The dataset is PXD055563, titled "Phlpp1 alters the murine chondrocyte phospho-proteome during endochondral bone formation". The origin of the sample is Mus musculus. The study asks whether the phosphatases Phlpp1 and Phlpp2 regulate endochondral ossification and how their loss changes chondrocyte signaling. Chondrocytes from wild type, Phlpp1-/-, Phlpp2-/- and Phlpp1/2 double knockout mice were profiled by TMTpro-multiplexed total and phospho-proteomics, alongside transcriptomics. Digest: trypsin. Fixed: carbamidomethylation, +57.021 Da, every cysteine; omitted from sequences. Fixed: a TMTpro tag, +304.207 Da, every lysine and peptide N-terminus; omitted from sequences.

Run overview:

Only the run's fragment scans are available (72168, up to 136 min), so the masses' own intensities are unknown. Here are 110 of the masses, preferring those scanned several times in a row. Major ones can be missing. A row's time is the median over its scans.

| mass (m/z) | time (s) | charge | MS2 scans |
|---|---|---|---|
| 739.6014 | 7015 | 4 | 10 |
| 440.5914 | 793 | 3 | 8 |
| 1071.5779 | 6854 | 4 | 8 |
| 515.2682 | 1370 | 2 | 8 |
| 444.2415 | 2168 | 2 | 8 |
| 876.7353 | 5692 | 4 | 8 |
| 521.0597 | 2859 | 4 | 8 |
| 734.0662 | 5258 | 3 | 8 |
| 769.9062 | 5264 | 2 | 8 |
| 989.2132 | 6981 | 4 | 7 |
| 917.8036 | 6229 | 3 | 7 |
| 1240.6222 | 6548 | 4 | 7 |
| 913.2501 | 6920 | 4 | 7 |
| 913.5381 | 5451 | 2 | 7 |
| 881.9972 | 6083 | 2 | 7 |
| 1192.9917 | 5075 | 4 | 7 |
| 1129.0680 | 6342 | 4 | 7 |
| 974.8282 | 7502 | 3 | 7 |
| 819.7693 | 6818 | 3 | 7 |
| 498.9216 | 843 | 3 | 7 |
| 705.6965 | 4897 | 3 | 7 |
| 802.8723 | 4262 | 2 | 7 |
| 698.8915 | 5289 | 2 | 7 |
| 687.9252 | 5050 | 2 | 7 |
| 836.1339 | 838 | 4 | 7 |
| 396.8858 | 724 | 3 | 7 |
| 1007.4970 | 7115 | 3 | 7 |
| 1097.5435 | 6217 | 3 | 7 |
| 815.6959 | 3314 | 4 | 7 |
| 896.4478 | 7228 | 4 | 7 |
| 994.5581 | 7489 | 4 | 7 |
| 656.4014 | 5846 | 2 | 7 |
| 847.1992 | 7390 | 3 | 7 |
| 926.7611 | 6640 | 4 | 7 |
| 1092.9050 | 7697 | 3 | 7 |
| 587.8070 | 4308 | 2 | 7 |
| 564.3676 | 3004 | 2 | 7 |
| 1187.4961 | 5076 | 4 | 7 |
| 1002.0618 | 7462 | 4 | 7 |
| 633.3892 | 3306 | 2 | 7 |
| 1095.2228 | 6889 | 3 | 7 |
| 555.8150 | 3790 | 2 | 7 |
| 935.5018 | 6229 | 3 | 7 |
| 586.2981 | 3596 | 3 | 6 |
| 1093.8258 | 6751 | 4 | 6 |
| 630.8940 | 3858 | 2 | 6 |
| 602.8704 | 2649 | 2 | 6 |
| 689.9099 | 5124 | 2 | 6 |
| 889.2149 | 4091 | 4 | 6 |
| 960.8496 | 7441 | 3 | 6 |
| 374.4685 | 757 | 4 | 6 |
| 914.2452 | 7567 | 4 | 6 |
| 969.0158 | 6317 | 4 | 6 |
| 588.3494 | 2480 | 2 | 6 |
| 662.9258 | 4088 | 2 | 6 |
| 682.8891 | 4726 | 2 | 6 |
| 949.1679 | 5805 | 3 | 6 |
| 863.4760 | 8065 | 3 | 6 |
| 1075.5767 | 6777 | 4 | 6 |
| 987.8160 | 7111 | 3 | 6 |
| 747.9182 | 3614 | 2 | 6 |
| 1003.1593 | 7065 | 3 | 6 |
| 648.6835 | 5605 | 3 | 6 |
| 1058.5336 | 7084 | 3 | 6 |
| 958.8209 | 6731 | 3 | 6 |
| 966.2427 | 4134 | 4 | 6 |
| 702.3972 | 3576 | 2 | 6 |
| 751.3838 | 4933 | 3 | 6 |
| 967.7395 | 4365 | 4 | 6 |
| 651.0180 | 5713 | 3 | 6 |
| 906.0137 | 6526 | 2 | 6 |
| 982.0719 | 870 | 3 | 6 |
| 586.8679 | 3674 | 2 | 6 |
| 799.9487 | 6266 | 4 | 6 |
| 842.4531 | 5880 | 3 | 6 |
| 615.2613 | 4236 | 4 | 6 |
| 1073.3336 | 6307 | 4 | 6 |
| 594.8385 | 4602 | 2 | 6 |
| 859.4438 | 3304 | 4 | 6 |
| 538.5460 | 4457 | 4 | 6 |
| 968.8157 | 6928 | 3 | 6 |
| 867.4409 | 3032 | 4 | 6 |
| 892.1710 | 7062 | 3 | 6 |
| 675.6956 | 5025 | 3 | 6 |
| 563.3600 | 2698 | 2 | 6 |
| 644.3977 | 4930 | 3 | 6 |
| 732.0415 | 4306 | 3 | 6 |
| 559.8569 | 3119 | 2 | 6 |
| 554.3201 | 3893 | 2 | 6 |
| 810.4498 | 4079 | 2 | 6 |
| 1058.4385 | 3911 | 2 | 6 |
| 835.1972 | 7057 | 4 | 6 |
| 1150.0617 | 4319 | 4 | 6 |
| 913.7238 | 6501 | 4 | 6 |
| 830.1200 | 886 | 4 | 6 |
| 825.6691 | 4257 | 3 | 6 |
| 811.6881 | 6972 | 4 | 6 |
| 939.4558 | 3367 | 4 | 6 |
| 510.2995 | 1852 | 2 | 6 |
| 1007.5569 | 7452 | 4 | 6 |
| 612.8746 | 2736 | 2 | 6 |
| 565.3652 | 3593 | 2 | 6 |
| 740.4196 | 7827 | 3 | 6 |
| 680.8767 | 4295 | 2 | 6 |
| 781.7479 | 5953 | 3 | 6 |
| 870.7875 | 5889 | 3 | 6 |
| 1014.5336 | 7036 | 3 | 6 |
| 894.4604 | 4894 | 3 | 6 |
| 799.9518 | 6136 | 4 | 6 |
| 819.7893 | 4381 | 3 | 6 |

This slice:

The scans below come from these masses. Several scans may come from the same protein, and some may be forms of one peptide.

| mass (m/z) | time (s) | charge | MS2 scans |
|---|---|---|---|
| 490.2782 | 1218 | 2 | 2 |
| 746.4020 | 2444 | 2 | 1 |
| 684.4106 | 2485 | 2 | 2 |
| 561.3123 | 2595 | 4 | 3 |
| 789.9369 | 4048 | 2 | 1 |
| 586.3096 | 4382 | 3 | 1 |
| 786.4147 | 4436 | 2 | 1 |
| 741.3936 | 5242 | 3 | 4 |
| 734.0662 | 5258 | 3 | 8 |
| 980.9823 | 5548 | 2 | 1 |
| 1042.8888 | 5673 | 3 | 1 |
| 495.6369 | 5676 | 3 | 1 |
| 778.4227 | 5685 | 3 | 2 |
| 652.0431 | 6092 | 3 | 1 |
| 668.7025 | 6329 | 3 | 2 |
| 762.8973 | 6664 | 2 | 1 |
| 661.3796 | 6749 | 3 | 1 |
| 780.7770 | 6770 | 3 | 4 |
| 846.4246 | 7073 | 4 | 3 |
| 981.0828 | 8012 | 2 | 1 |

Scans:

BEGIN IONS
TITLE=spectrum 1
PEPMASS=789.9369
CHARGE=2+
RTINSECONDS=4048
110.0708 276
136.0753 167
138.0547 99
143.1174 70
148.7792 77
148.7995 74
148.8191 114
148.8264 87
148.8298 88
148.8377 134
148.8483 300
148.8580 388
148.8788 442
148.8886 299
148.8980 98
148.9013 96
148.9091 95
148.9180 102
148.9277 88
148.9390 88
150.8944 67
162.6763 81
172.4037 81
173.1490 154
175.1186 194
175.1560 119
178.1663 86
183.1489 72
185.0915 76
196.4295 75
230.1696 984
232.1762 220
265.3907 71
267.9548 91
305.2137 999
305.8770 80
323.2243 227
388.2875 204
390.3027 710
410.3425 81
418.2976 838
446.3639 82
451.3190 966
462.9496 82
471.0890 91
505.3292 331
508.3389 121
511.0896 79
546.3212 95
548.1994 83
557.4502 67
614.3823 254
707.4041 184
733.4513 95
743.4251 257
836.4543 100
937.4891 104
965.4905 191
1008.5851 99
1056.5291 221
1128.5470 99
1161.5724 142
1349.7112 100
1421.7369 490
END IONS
Candidates:
1) ISW[Oxidation]EEYK | 90%
Fragment ions: 136.0753 imm Y, 305.2137 whole tag, 390.3027 a1, 418.2976 b1, 451.3190 y1, 505.3292 b2, 548.1994 internal SW[Oxidation]EE, 614.3823 y2, 707.4041 b3, 743.4251 y3, 937.4891 a5, 965.4905 b5, 1056.5291 y5-H2O, 1128.5470 b6, 1161.5724 y6

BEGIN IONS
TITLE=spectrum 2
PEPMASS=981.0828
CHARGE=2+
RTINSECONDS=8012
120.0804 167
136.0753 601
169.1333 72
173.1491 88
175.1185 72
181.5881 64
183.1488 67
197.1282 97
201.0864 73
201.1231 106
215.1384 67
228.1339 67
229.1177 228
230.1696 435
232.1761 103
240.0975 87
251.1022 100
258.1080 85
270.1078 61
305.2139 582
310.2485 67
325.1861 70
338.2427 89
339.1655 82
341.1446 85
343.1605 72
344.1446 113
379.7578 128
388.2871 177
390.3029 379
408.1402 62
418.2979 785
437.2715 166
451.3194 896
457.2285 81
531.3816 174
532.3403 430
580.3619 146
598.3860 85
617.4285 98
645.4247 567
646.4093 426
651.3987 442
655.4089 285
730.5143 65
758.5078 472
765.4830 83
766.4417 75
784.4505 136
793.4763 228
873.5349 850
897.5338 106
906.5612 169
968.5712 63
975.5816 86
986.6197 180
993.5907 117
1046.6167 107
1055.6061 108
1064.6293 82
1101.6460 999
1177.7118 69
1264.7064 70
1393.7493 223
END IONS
Candidates:
1) IIDFLSALEGFK | 99%
Fragment ions: 120.0804 imm F, 305.2139 whole tag, 390.3029 a1, 418.2979 b1, 451.3194 y1, 531.3816 b2, 598.3860 y2, 646.4093 b3, 655.4089 y3, 765.4830 a4, 766.4417 y4-H2O, 784.4505 y4, 793.4763 b4, 897.5338 y5, 906.5612 b5, 968.5712 y6, 975.5816 b6-H2O, 993.5907 b6, 1046.6167 b7-H2O, 1055.6061 y7, 1064.6293 b7, 1177.7118 b8
Likely interfering peptide: LNLLDLDYELAEQLDNIAEK/3 at m/z 980.87, with 532.3403 b2, 580.3619 y2, 645.4247 b3, 651.3987 y3, 758.5078 b4, 873.5349 b5, 986.6197 b6, 1101.6460 b7, 1264.7064 b8, 1393.7493 b9

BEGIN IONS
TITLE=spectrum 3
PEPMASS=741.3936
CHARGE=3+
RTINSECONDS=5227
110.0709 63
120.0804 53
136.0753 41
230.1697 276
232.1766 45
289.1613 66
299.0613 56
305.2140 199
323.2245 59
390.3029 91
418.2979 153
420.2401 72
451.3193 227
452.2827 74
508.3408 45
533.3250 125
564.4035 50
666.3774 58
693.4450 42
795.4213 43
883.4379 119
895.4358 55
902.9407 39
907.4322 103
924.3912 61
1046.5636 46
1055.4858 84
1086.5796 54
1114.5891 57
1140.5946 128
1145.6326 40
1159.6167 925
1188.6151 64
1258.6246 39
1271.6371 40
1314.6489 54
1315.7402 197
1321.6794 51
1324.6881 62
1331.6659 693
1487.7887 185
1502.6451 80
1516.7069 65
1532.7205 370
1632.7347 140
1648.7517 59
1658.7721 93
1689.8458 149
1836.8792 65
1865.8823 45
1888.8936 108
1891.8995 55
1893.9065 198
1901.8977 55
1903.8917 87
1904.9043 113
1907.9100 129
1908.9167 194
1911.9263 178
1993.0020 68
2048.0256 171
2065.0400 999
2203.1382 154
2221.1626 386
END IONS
Candidates:
1) IDSDGDGLVTTEELK plus a sodium ion in place of a proton (+21.982 Da), site not determined | 90%
Fragment ions: 305.2140 whole tag, 390.3029 a1, 418.2979 b1, 451.3193 y1, 533.3250 b2, 564.4035 y2, 693.4450 y3, 902.9407 y14^2+, 907.4322 b6, 1046.5636 y6, 1145.6326 y7, 1315.7402 y9, 1487.7887 y11, 1658.7721 b13, 1689.8458 y13

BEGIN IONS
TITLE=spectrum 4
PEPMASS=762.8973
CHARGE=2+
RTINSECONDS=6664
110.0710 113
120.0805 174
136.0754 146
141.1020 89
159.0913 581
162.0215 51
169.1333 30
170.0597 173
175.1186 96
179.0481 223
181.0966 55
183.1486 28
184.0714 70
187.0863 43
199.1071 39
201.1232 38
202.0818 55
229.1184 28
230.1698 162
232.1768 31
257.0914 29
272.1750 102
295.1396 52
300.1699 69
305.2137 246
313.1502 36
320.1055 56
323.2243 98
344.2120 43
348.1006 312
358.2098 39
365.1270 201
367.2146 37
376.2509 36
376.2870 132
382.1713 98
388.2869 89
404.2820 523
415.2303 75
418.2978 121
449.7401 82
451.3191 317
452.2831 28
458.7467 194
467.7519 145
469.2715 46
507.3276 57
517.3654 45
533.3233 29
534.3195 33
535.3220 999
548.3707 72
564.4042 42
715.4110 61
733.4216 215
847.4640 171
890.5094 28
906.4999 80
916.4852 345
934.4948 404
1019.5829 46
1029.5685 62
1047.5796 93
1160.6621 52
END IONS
Candidates:
1) VMPTNSILWC | 99%
Fragment ions: 159.0913 imm W, 179.0481 y1, 181.0966 internal PT-H2O, 184.0714 internal NS-H2O, 199.1071 internal PT, 201.1232 internal SI, 202.0818 internal NS, 272.1750 internal LW-CO, 295.1396 internal PTN-H2O, 300.1699 internal LW, 305.2137 whole tag, 313.1502 internal PTN, 365.1270 y2, 376.2870 a1, 404.2820 b1, 507.3276 a2, 535.3220 b2, 715.4110 b4-H2O, 733.4216 b4, 847.4640 b5, 906.4999 a6, 916.4852 b6-H2O, 934.4948 b6, 1019.5829 a7, 1029.5685 b7-H2O, 1047.5796 b7, 1160.6621 b8

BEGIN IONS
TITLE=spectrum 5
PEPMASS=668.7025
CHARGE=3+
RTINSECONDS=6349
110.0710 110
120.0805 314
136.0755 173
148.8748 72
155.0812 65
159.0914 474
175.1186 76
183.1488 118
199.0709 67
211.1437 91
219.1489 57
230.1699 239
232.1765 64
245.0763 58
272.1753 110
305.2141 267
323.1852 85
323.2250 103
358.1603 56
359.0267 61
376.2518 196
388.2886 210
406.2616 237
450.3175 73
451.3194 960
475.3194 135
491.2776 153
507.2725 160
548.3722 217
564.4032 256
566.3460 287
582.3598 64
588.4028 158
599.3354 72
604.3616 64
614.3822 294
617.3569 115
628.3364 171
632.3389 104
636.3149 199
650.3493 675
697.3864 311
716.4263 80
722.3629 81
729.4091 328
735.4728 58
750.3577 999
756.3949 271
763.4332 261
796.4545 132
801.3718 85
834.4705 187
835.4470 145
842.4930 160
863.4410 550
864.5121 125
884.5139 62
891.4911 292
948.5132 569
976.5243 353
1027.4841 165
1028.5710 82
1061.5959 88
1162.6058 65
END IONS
Candidates: unidentified

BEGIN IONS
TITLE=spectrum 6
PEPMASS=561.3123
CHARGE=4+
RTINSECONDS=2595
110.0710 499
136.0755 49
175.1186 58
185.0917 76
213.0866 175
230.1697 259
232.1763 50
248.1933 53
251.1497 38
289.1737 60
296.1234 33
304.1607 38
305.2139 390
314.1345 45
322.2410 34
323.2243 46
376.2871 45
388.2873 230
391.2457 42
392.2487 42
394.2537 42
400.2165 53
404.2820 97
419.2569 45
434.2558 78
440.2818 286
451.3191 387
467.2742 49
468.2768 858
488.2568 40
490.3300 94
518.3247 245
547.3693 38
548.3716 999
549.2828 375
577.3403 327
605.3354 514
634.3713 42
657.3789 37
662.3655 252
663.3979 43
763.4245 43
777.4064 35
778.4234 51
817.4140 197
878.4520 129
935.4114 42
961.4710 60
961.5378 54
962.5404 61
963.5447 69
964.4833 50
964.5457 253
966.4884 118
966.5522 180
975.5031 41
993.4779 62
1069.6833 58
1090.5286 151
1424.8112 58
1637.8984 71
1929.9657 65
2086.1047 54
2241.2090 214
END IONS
Candidates:
1) YHPDTNKDDPK | 99%
Fragment ions: 110.0710 imm H, 136.0755 imm Y, 185.0917 internal PD-CO, 213.0866 internal PD, 296.1234 internal PDT-H2O, 305.2139 whole tag, 314.1345 internal PDT, 440.2818 a1, 451.3191 y1, 468.2768 b1, 548.3716 y2, 577.3403 a2, 605.3354 b2, 663.3979 y3, 763.4245 internal DTNK, 777.4064 internal NKDD, 778.4234 y4, 817.4140 b4, 975.5031 internal PDTNKD, 1637.8984 y9

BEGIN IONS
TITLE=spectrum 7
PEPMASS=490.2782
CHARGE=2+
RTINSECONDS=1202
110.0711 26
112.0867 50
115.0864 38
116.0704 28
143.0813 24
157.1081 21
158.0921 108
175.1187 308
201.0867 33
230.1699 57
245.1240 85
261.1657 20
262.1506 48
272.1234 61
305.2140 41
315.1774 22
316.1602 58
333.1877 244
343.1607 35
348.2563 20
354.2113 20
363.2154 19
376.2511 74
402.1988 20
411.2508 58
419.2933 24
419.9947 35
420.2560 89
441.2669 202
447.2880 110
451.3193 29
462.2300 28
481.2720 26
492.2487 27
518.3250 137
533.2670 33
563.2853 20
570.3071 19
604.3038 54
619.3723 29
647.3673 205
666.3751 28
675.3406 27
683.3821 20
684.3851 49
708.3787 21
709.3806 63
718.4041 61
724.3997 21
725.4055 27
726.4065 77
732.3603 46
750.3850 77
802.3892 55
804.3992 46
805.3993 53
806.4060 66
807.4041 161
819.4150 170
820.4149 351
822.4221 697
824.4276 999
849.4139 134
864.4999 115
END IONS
Candidates:
1) AAAEASR | 99%
Fragment ions: 112.0867 imm R-NH3, 157.1081 y1-H2O, 158.0921 y1-NH3, 175.1187 y1, 245.1240 y2-NH3, 262.1506 y2, 272.1234 internal AAE, 305.2140 whole tag, 315.1774 y3-H2O, 316.1602 y3-NH3, 333.1877 y3, 343.1607 internal AAEA, 348.2563 a1, 376.2511 b1, 419.2933 a2, 447.2880 b2, 462.2300 y4, 481.2720 prec-H2O^2+, 518.3250 b3, 533.2670 y5, 604.3038 y6, 619.3723 a4, 647.3673 b4, 718.4041 b5

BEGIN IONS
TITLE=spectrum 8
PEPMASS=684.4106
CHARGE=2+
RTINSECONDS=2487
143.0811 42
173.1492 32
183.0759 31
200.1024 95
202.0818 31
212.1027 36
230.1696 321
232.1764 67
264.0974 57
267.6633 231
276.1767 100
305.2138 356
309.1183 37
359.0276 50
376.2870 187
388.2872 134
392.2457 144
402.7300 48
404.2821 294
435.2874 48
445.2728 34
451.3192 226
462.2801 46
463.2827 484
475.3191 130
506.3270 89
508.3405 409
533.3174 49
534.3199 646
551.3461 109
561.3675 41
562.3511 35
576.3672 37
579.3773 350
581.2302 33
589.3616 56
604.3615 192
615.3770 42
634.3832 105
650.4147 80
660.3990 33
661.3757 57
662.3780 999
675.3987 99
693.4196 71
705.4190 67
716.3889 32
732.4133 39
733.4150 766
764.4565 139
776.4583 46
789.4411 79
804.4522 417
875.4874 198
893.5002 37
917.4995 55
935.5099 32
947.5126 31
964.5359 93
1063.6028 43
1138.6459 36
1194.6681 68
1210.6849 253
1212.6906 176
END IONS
Candidates:
1) VAEANQK | 99%
Fragment ions: 305.2138 whole tag, 376.2870 a1, 404.2821 b1, 451.3192 y1, 475.3191 b2, 561.3675 y2-H2O, 562.3511 y2-NH3, 576.3672 a3, 579.3773 y2, 604.3615 b3, 675.3987 b4, 693.4196 y3, 764.4565 y4, 789.4411 b5, 875.4874 y5-H2O, 893.5002 y5, 917.4995 b6, 947.5126 y6-NH3, 964.5359 y6

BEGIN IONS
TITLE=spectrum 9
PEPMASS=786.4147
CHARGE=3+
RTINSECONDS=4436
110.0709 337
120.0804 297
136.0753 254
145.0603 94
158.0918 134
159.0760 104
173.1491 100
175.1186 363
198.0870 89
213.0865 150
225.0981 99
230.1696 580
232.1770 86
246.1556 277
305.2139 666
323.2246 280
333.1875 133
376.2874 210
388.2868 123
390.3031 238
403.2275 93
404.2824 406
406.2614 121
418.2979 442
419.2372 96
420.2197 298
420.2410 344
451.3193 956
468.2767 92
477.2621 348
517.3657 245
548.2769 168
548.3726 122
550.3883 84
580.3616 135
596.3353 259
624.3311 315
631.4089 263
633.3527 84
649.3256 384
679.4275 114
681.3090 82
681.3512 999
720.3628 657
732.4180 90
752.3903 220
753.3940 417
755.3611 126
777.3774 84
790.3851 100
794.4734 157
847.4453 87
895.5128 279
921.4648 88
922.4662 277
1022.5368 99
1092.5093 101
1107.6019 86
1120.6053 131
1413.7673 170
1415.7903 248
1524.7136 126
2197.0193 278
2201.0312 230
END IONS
Candidates:
1) IVNYTPDMSHSEVEK | 99%
Fragment ions: 110.0709 imm H, 136.0753 imm Y, 305.2139 whole tag, 390.3031 a1, 418.2979 b1, 451.3193 y1, 517.3657 b2, 580.3616 y2, 631.4089 b3, 679.4275 y3, 794.4734 b4, 895.5128 b5, 1107.6019 b7

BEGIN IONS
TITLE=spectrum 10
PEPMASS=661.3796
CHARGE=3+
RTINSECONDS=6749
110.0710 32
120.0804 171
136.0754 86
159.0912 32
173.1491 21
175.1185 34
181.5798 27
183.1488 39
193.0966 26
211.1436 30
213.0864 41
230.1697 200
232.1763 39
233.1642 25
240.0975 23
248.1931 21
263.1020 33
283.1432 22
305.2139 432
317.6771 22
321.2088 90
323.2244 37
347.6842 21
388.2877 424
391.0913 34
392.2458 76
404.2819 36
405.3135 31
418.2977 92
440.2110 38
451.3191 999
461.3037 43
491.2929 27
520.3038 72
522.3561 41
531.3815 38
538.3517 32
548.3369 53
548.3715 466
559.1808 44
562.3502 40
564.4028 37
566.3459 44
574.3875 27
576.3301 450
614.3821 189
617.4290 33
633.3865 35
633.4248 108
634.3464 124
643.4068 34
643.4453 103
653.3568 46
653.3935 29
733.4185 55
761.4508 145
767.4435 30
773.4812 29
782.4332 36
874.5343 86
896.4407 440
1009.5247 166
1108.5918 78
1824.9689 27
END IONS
Candidates:
1) SQNFDLVIFYK | 99%
Fragment ions: 120.0804 imm F, 136.0754 imm Y, 263.1020 internal FD, 305.2139 whole tag, 392.2458 b1, 451.3191 y1, 520.3038 b2, 614.3821 y2, 634.3464 b3, 761.4508 y3, 874.5343 y4, 896.4407 b5, 1009.5247 b6, 1108.5918 b7

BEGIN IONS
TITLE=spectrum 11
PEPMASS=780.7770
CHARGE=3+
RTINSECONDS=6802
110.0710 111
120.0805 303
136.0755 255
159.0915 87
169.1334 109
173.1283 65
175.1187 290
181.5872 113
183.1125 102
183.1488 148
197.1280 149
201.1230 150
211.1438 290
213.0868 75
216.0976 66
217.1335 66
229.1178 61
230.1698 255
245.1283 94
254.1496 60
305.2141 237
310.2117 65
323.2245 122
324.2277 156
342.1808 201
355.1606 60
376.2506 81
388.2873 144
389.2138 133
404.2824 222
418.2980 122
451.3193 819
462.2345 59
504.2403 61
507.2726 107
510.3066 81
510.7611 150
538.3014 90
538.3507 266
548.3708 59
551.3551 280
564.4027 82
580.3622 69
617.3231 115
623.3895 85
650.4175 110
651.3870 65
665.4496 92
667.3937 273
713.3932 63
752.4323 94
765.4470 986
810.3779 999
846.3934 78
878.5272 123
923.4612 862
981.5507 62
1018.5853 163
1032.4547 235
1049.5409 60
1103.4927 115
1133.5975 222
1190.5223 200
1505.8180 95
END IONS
Candidates:
1) SDTSDIPLLLSQVESK | 99%
Fragment ions: 305.2141 whole tag, 324.2277 internal IPL, 451.3193 y1, 507.2726 b2, 538.3507 y2, 667.3937 y3, 810.3779 b5, 923.4612 b6, 981.5507 y6, 1133.5975 b8

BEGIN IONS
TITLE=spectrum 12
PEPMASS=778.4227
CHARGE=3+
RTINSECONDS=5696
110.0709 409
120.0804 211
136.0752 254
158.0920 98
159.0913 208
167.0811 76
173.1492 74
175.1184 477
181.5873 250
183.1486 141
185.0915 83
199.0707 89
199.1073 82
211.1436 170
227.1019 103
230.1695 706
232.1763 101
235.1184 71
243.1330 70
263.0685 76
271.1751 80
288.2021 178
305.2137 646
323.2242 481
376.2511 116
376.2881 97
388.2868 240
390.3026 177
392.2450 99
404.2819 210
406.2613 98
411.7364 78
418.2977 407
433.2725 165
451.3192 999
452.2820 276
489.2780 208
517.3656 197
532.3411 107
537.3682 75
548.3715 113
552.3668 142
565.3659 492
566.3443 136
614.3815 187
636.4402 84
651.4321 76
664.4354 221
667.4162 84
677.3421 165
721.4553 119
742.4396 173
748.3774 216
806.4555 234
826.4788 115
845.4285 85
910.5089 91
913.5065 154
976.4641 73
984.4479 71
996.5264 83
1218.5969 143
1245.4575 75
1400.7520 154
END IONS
Candidates:
1) QEDAPMIEPLVPEEK | 85%
Fragment ions: 305.2137 whole tag, 433.2725 b1, 451.3192 y1, 677.3421 b3, 748.3774 b4, 806.4555 y4, 845.4285 b5, 976.4641 b6, 1218.5969 b8

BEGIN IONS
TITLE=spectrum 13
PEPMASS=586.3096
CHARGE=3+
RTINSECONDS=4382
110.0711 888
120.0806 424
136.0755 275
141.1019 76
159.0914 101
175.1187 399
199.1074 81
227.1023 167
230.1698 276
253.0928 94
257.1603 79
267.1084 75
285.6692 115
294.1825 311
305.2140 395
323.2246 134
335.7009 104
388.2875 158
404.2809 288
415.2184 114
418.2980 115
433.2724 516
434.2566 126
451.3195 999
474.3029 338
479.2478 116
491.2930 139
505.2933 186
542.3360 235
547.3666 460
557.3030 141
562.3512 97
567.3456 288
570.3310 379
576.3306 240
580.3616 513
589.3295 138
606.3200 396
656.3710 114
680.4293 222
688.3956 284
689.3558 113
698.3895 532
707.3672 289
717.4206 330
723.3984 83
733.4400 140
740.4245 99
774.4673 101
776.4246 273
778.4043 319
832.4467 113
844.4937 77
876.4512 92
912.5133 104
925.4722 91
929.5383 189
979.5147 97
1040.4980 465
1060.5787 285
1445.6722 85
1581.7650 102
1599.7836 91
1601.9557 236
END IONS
Candidates:
1) WDTAFDHEK | 99%
Fragment ions: 110.0711 imm H, 120.0806 imm F, 159.0914 imm W, 305.2140 whole tag, 451.3195 y1, 491.2930 b1, 562.3512 y2-H2O, 580.3616 y2, 606.3200 b2, 689.3558 b3-H2O, 707.3672 b3, 717.4206 y3, 778.4043 b4, 832.4467 y4, 925.4722 b5, 979.5147 y5, 1040.4980 b6

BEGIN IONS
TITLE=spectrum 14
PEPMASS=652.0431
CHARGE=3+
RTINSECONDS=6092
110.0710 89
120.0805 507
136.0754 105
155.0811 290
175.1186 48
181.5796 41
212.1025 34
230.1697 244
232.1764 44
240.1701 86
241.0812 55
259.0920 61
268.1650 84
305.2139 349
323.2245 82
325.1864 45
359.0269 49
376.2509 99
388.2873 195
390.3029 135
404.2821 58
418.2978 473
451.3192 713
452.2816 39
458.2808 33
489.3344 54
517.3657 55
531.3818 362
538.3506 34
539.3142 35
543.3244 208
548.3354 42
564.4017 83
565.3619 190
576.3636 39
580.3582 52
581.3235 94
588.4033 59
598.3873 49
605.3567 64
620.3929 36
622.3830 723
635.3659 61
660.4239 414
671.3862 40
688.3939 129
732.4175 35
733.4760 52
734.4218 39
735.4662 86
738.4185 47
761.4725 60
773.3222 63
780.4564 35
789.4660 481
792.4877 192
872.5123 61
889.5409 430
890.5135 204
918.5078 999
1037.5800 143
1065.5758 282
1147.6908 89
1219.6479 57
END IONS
Candidates:
1) LIEEEFPGIGNK | 99%
Fragment ions: 120.0805 imm F, 155.0811 internal PG, 241.0812 internal EE-H2O, 259.0920 internal EE, 268.1650 internal PGI, 305.2139 whole tag, 325.1864 internal PGIG, 390.3029 a1, 418.2978 b1, 451.3192 y1, 531.3818 b2, 548.3354 y2-NH3, 565.3619 y2, 605.3567 y3-NH3, 622.3830 y3, 660.4239 b3, 735.4662 y4, 761.4725 a4, 789.4660 b4, 792.4877 y5, 872.5123 y6-NH3, 889.5409 y6, 890.5135 a5, 918.5078 b5, 1037.5800 a6, 1065.5758 b6, 1219.6479 b8

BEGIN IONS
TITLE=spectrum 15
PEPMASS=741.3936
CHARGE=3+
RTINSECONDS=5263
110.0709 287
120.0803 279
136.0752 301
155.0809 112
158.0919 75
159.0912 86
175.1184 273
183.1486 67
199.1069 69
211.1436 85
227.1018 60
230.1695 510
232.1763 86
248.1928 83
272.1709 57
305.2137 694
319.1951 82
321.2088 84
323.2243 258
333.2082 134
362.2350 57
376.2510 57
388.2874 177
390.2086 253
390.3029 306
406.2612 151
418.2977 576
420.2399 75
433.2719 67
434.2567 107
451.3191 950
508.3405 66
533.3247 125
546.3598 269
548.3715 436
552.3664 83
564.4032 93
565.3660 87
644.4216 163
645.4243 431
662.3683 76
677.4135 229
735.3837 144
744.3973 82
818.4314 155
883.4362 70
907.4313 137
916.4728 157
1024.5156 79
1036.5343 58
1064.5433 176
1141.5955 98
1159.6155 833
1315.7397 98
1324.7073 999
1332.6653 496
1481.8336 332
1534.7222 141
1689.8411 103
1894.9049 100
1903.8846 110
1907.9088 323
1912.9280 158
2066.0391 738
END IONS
Candidates:
1) IDSDGDGLVTTEELK plus a sodium ion in place of a proton (+21.982 Da), site not determined | 40%
Fragment ions: 305.2137 whole tag, 390.3029 a1, 418.2977 b1, 451.3191 y1, 533.3247 b2, 564.4032 y2, 735.3837 b4, 744.3973 y11^2+, 907.4313 b6, 1315.7397 y9, 1689.8411 y13

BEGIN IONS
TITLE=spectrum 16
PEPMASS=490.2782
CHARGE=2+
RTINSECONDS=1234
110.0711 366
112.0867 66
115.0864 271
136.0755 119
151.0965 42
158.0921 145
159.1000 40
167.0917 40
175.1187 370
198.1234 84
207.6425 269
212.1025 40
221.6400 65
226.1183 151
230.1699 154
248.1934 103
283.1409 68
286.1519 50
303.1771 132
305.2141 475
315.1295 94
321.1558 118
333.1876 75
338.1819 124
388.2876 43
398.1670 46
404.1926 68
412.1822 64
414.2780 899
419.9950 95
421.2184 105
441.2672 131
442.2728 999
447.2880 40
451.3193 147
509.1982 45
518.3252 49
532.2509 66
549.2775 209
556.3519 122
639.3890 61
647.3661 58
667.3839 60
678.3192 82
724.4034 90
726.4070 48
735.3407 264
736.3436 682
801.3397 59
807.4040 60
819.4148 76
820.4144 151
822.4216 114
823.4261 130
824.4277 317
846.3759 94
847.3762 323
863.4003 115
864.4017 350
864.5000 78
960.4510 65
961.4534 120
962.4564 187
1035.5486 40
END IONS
The same precursor as scan 7. The peaks in common include that scan's b2, b3, b4, y1 and y3.
Candidates:
1) AAAEASR | 75%
Fragment ions: 112.0867 imm R-NH3, 158.0921 y1-NH3, 175.1187 y1, 305.2141 whole tag, 333.1876 y3, 447.2880 b2, 518.3252 b3, 647.3661 b4

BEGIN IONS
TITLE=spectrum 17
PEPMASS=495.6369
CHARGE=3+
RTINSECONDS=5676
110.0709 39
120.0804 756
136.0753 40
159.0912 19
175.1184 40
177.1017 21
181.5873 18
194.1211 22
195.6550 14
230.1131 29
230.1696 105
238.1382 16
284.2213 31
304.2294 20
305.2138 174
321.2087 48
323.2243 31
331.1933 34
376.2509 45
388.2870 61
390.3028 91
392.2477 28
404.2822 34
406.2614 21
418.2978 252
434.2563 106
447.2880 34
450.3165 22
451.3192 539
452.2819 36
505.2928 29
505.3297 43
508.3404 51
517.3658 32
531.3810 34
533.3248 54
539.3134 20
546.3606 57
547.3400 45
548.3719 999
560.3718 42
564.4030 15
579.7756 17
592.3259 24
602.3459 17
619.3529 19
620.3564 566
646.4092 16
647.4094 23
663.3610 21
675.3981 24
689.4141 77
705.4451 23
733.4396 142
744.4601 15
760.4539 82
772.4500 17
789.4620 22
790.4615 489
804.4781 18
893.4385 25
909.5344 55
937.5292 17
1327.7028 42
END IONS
Candidates:
1) ISDLGFPK | 95%
Fragment ions: 120.0804 imm F, 305.2138 whole tag, 390.3028 a1, 418.2978 b1, 451.3192 y1, 505.3297 b2, 548.3719 y2, 602.3459 b3-H2O, 620.3564 b3, 705.4451 a4, 733.4396 b4, 772.4500 b5-H2O, 790.4615 b5, 909.5344 a6, 937.5292 b6

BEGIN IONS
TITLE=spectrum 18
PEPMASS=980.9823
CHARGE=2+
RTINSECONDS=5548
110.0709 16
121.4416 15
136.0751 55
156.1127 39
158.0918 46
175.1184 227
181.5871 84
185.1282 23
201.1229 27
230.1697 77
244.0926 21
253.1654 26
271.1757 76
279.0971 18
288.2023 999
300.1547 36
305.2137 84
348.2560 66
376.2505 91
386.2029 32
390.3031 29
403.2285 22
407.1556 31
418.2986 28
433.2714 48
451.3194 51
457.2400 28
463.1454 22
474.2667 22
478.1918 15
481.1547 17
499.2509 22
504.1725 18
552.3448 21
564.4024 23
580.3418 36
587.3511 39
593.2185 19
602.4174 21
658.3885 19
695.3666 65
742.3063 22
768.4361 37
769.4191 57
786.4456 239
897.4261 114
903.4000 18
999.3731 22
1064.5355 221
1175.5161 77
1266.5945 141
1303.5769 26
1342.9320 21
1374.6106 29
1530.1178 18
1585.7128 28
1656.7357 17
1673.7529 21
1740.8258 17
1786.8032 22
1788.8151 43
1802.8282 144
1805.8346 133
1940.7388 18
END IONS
Candidates:
1) AGFDSDYDQALADIR | 99%
Fragment ions: 136.0751 imm Y, 158.0918 y1-NH3, 175.1184 y1, 185.1282 internal AL, 244.0926 internal DQ, 271.1757 y2-NH3, 279.0971 internal DY, 288.2023 y2, 300.1547 internal LAD, 305.2137 whole tag, 348.2560 a1, 376.2505 b1, 386.2029 y3-NH3, 403.2285 y3, 407.1556 internal YDQ, 433.2714 b2, 457.2400 y4-NH3, 474.2667 y4, 478.1918 internal YDQA, 481.1547 internal DSDY, 552.3448 a3, 580.3418 b3, 587.3511 y5, 658.3885 y6, 695.3666 b4, 768.4361 y7-H2O, 769.4191 y7-NH3, 786.4456 y7, 897.4261 b6, 1064.5355 y9, 1175.5161 b8, 1266.5945 y11, 1303.5769 b9, 1374.6106 b10, 1585.7128 y14, 1656.7357 b13-NH3, 1673.7529 b13

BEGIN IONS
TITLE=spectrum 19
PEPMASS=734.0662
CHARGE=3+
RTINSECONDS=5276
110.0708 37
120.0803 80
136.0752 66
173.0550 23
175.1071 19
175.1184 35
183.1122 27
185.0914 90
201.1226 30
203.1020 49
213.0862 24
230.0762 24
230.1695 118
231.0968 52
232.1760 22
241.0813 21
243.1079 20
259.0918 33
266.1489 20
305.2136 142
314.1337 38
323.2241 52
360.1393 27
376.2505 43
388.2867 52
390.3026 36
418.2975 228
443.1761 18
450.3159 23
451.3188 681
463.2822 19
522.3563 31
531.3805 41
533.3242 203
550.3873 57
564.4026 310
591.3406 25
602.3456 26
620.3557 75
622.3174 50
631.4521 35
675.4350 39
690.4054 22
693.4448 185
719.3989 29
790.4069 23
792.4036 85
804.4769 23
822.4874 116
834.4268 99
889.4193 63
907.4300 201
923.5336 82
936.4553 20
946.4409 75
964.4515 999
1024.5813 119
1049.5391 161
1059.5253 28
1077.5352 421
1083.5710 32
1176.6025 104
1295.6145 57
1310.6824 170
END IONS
Compared with scan 3, this peptide measures about 21.98 Da lighter. Shared peaks include that scan's b1, b2, b6, y1, y2 and y3. Moved by the same mass: scan 3's y6 to 1024.5813.
Candidates:
1) IDSDGDGLVTTEELK | 99%
Fragment ions: 173.0550 internal DG, 175.1071 internal TT-CO, 183.1122 internal VT-H2O, 185.0914 internal TT-H2O, 201.1226 internal VT, 203.1020 internal TT, 213.0862 internal TE-H2O, 230.0762 internal GDG, 231.0968 internal TE, 241.0813 internal EE-H2O, 259.0918 internal EE, 305.2136 whole tag, 360.1393 internal TEE, 390.3026 a1, 418.2975 b1, 451.3188 y1, 533.3242 b2, 564.4026 y2, 602.3456 b3-H2O, 620.3557 b3, 675.4350 y3-H2O, 693.4448 y3, 792.4036 b5, 804.4769 y4-H2O, 822.4874 y4, 834.4268 y13^2+, 889.4193 b6-H2O, 907.4300 b6, 923.5336 y5, 936.4553 a7, 946.4409 b7-H2O, 964.4515 b7, 1024.5813 y6, 1049.5391 a8, 1059.5253 b8-H2O, 1077.5352 b8, 1176.6025 b9

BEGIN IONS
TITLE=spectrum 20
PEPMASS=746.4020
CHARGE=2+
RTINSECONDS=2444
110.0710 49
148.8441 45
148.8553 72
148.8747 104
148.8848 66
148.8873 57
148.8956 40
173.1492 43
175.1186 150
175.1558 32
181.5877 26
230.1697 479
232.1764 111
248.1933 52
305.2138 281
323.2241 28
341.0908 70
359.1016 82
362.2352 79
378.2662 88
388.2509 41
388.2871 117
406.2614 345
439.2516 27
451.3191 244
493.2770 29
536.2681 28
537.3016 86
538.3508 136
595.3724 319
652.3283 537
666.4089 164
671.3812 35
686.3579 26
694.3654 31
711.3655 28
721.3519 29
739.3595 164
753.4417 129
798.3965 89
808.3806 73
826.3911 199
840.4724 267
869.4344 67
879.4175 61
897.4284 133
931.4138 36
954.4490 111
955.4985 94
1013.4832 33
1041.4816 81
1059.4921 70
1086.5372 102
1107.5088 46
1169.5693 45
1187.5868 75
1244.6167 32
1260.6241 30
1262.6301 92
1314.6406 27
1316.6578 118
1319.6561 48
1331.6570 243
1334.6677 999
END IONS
Candidates:
1) TMDSSAGSK | 99%
Fragment ions: 305.2138 whole tag, 378.2662 a1, 406.2614 b1, 451.3191 y1, 537.3016 b2, 538.3508 y2, 595.3724 y3, 652.3283 b3, 666.4089 y4, 711.3655 a4, 721.3519 b4-H2O, 739.3595 b4, 753.4417 y5, 798.3965 a5, 808.3806 b5-H2O, 826.3911 b5, 840.4724 y6, 869.4344 a6, 879.4175 b6-H2O, 897.4284 b6, 954.4490 b7, 955.4985 y7, 1013.4832 a8, 1041.4816 b8, 1086.5372 y8

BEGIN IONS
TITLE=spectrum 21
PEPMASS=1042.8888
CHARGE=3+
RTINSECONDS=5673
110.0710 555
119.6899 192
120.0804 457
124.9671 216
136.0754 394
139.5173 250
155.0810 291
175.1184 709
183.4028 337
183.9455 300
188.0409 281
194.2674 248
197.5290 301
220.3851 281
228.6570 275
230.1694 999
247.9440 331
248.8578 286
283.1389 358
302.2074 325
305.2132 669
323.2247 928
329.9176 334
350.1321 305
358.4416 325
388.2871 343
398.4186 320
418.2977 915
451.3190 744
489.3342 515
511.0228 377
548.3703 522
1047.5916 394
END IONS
Candidates: unknown

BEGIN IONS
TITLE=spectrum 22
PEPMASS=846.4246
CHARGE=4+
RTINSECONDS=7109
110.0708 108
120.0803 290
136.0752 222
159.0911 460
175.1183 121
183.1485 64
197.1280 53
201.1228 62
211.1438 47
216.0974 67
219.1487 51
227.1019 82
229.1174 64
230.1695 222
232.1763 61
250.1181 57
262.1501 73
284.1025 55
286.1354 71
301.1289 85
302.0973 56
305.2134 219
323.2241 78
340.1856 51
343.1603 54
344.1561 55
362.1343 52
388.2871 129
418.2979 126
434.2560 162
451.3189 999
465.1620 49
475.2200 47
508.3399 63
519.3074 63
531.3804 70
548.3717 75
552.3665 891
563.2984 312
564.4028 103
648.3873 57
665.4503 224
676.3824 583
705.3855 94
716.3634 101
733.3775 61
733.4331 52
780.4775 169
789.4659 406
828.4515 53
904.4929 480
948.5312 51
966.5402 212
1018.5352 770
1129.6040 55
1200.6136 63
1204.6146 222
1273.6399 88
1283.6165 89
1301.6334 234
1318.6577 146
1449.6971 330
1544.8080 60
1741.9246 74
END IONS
Candidates:
1) EEILDNWNMFVGSQATNYGEDLTK | 99%
Fragment ions: 120.0803 imm F, 136.0752 imm Y, 159.0911 imm W, 201.1228 internal LD-CO, 216.0974 internal SQ, 229.1174 internal LD, 301.1289 internal NW, 302.0973 internal GED, 305.2134 whole tag, 343.1603 internal LDN, 344.1561 internal GSQA, 434.2560 b1, 451.3189 y1, 465.1620 internal YGED, 552.3665 y2, 563.2984 b2, 648.3873 a3, 665.4503 y3, 676.3824 b3, 780.4775 y4, 789.4659 b4, 904.4929 b5, 948.5312 y6-H2O, 966.5402 y6, 1018.5352 b6, 1129.6040 y7, 1204.6146 b7, 1301.6334 b8-NH3, 1318.6577 b8, 1449.6971 b9

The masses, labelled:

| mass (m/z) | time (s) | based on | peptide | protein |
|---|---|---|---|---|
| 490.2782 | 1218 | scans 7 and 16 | AAAEASR | Msh6 |
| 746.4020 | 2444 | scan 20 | TMDSSAGSK | Dnaja3 |
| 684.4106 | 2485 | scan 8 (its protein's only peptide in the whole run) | VAEANQK | Prpf31 (rests on one peptide) |
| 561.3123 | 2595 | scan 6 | YHPDTNKDDPK | Dnaja3 |
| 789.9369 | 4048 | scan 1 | ISW[Oxidation]EEYK | Rcn1 |
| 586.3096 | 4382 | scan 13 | WDTAFDHEK | Msh6 |
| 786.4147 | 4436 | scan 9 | IVNYTPDMSHSEVEK | Mmp13 |
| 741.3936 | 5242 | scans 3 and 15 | IDSDGDGLVTTEELK with a sodium ion in place of a proton (+21.982 Da) (unlocalised) | Rcn1 |
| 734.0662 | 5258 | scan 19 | IDSDGDGLVTTEELK | Rcn1 |
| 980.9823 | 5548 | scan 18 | AGFDSDYDQALADIR | Msh6 |
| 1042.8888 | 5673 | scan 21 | unknown | - |
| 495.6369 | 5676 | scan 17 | ISDLGFPK | Mmp13 |
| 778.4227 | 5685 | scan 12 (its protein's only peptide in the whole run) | QEDAPMIEPLVPEEK | Epb41l3 (rests on one peptide) |
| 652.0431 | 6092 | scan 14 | LIEEEFPGIGNK | Mmp13 |
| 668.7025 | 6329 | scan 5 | unknown | - |
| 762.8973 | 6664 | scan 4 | VMPTNSILWC | Mmp13 |
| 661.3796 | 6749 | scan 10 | SQNFDLVIFYK | Msh6 |
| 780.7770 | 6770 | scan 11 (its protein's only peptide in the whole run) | SDTSDIPLLLSQVESK | Fam98b (rests on one peptide) |
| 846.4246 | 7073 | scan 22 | EEILDNWNMFVGSQATNYGEDLTK | Rcn1 |
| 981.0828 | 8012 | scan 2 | IIDFLSALEGFK | Msh6 |

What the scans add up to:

- Scans 1, 3, 19 and 22: 3 peptides of Reticulocalbin-1 (Rcn1, Q05186). These scans cover residues 85-99, 129-135 and 297-320 of its 325 residues. Scan 15 may belong here too.
- Scans 2, 7, 10, 13 and 18: 5 peptides of DNA mismatch repair protein Msh6 (Msh6, P54276). These scans cover residues 23-29, 417-427, 852-863, 909-917 and 928-942 of its 1358 residues. Scan 16 may belong here too.
- Scans 4, 9, 14 and 17: 4 peptides of Collagenase 3 (Mmp13, P33435). These scans cover residues 123-137, 371-378, 420-431 and 463-472 of its 472 residues.
- Scans 6 and 20: 2 peptides of DnaJ homolog subfamily A member 3, mitochondrial (Dnaja3, Q99M87). These scans cover residues 120-130 and 450-458 of its 480 residues.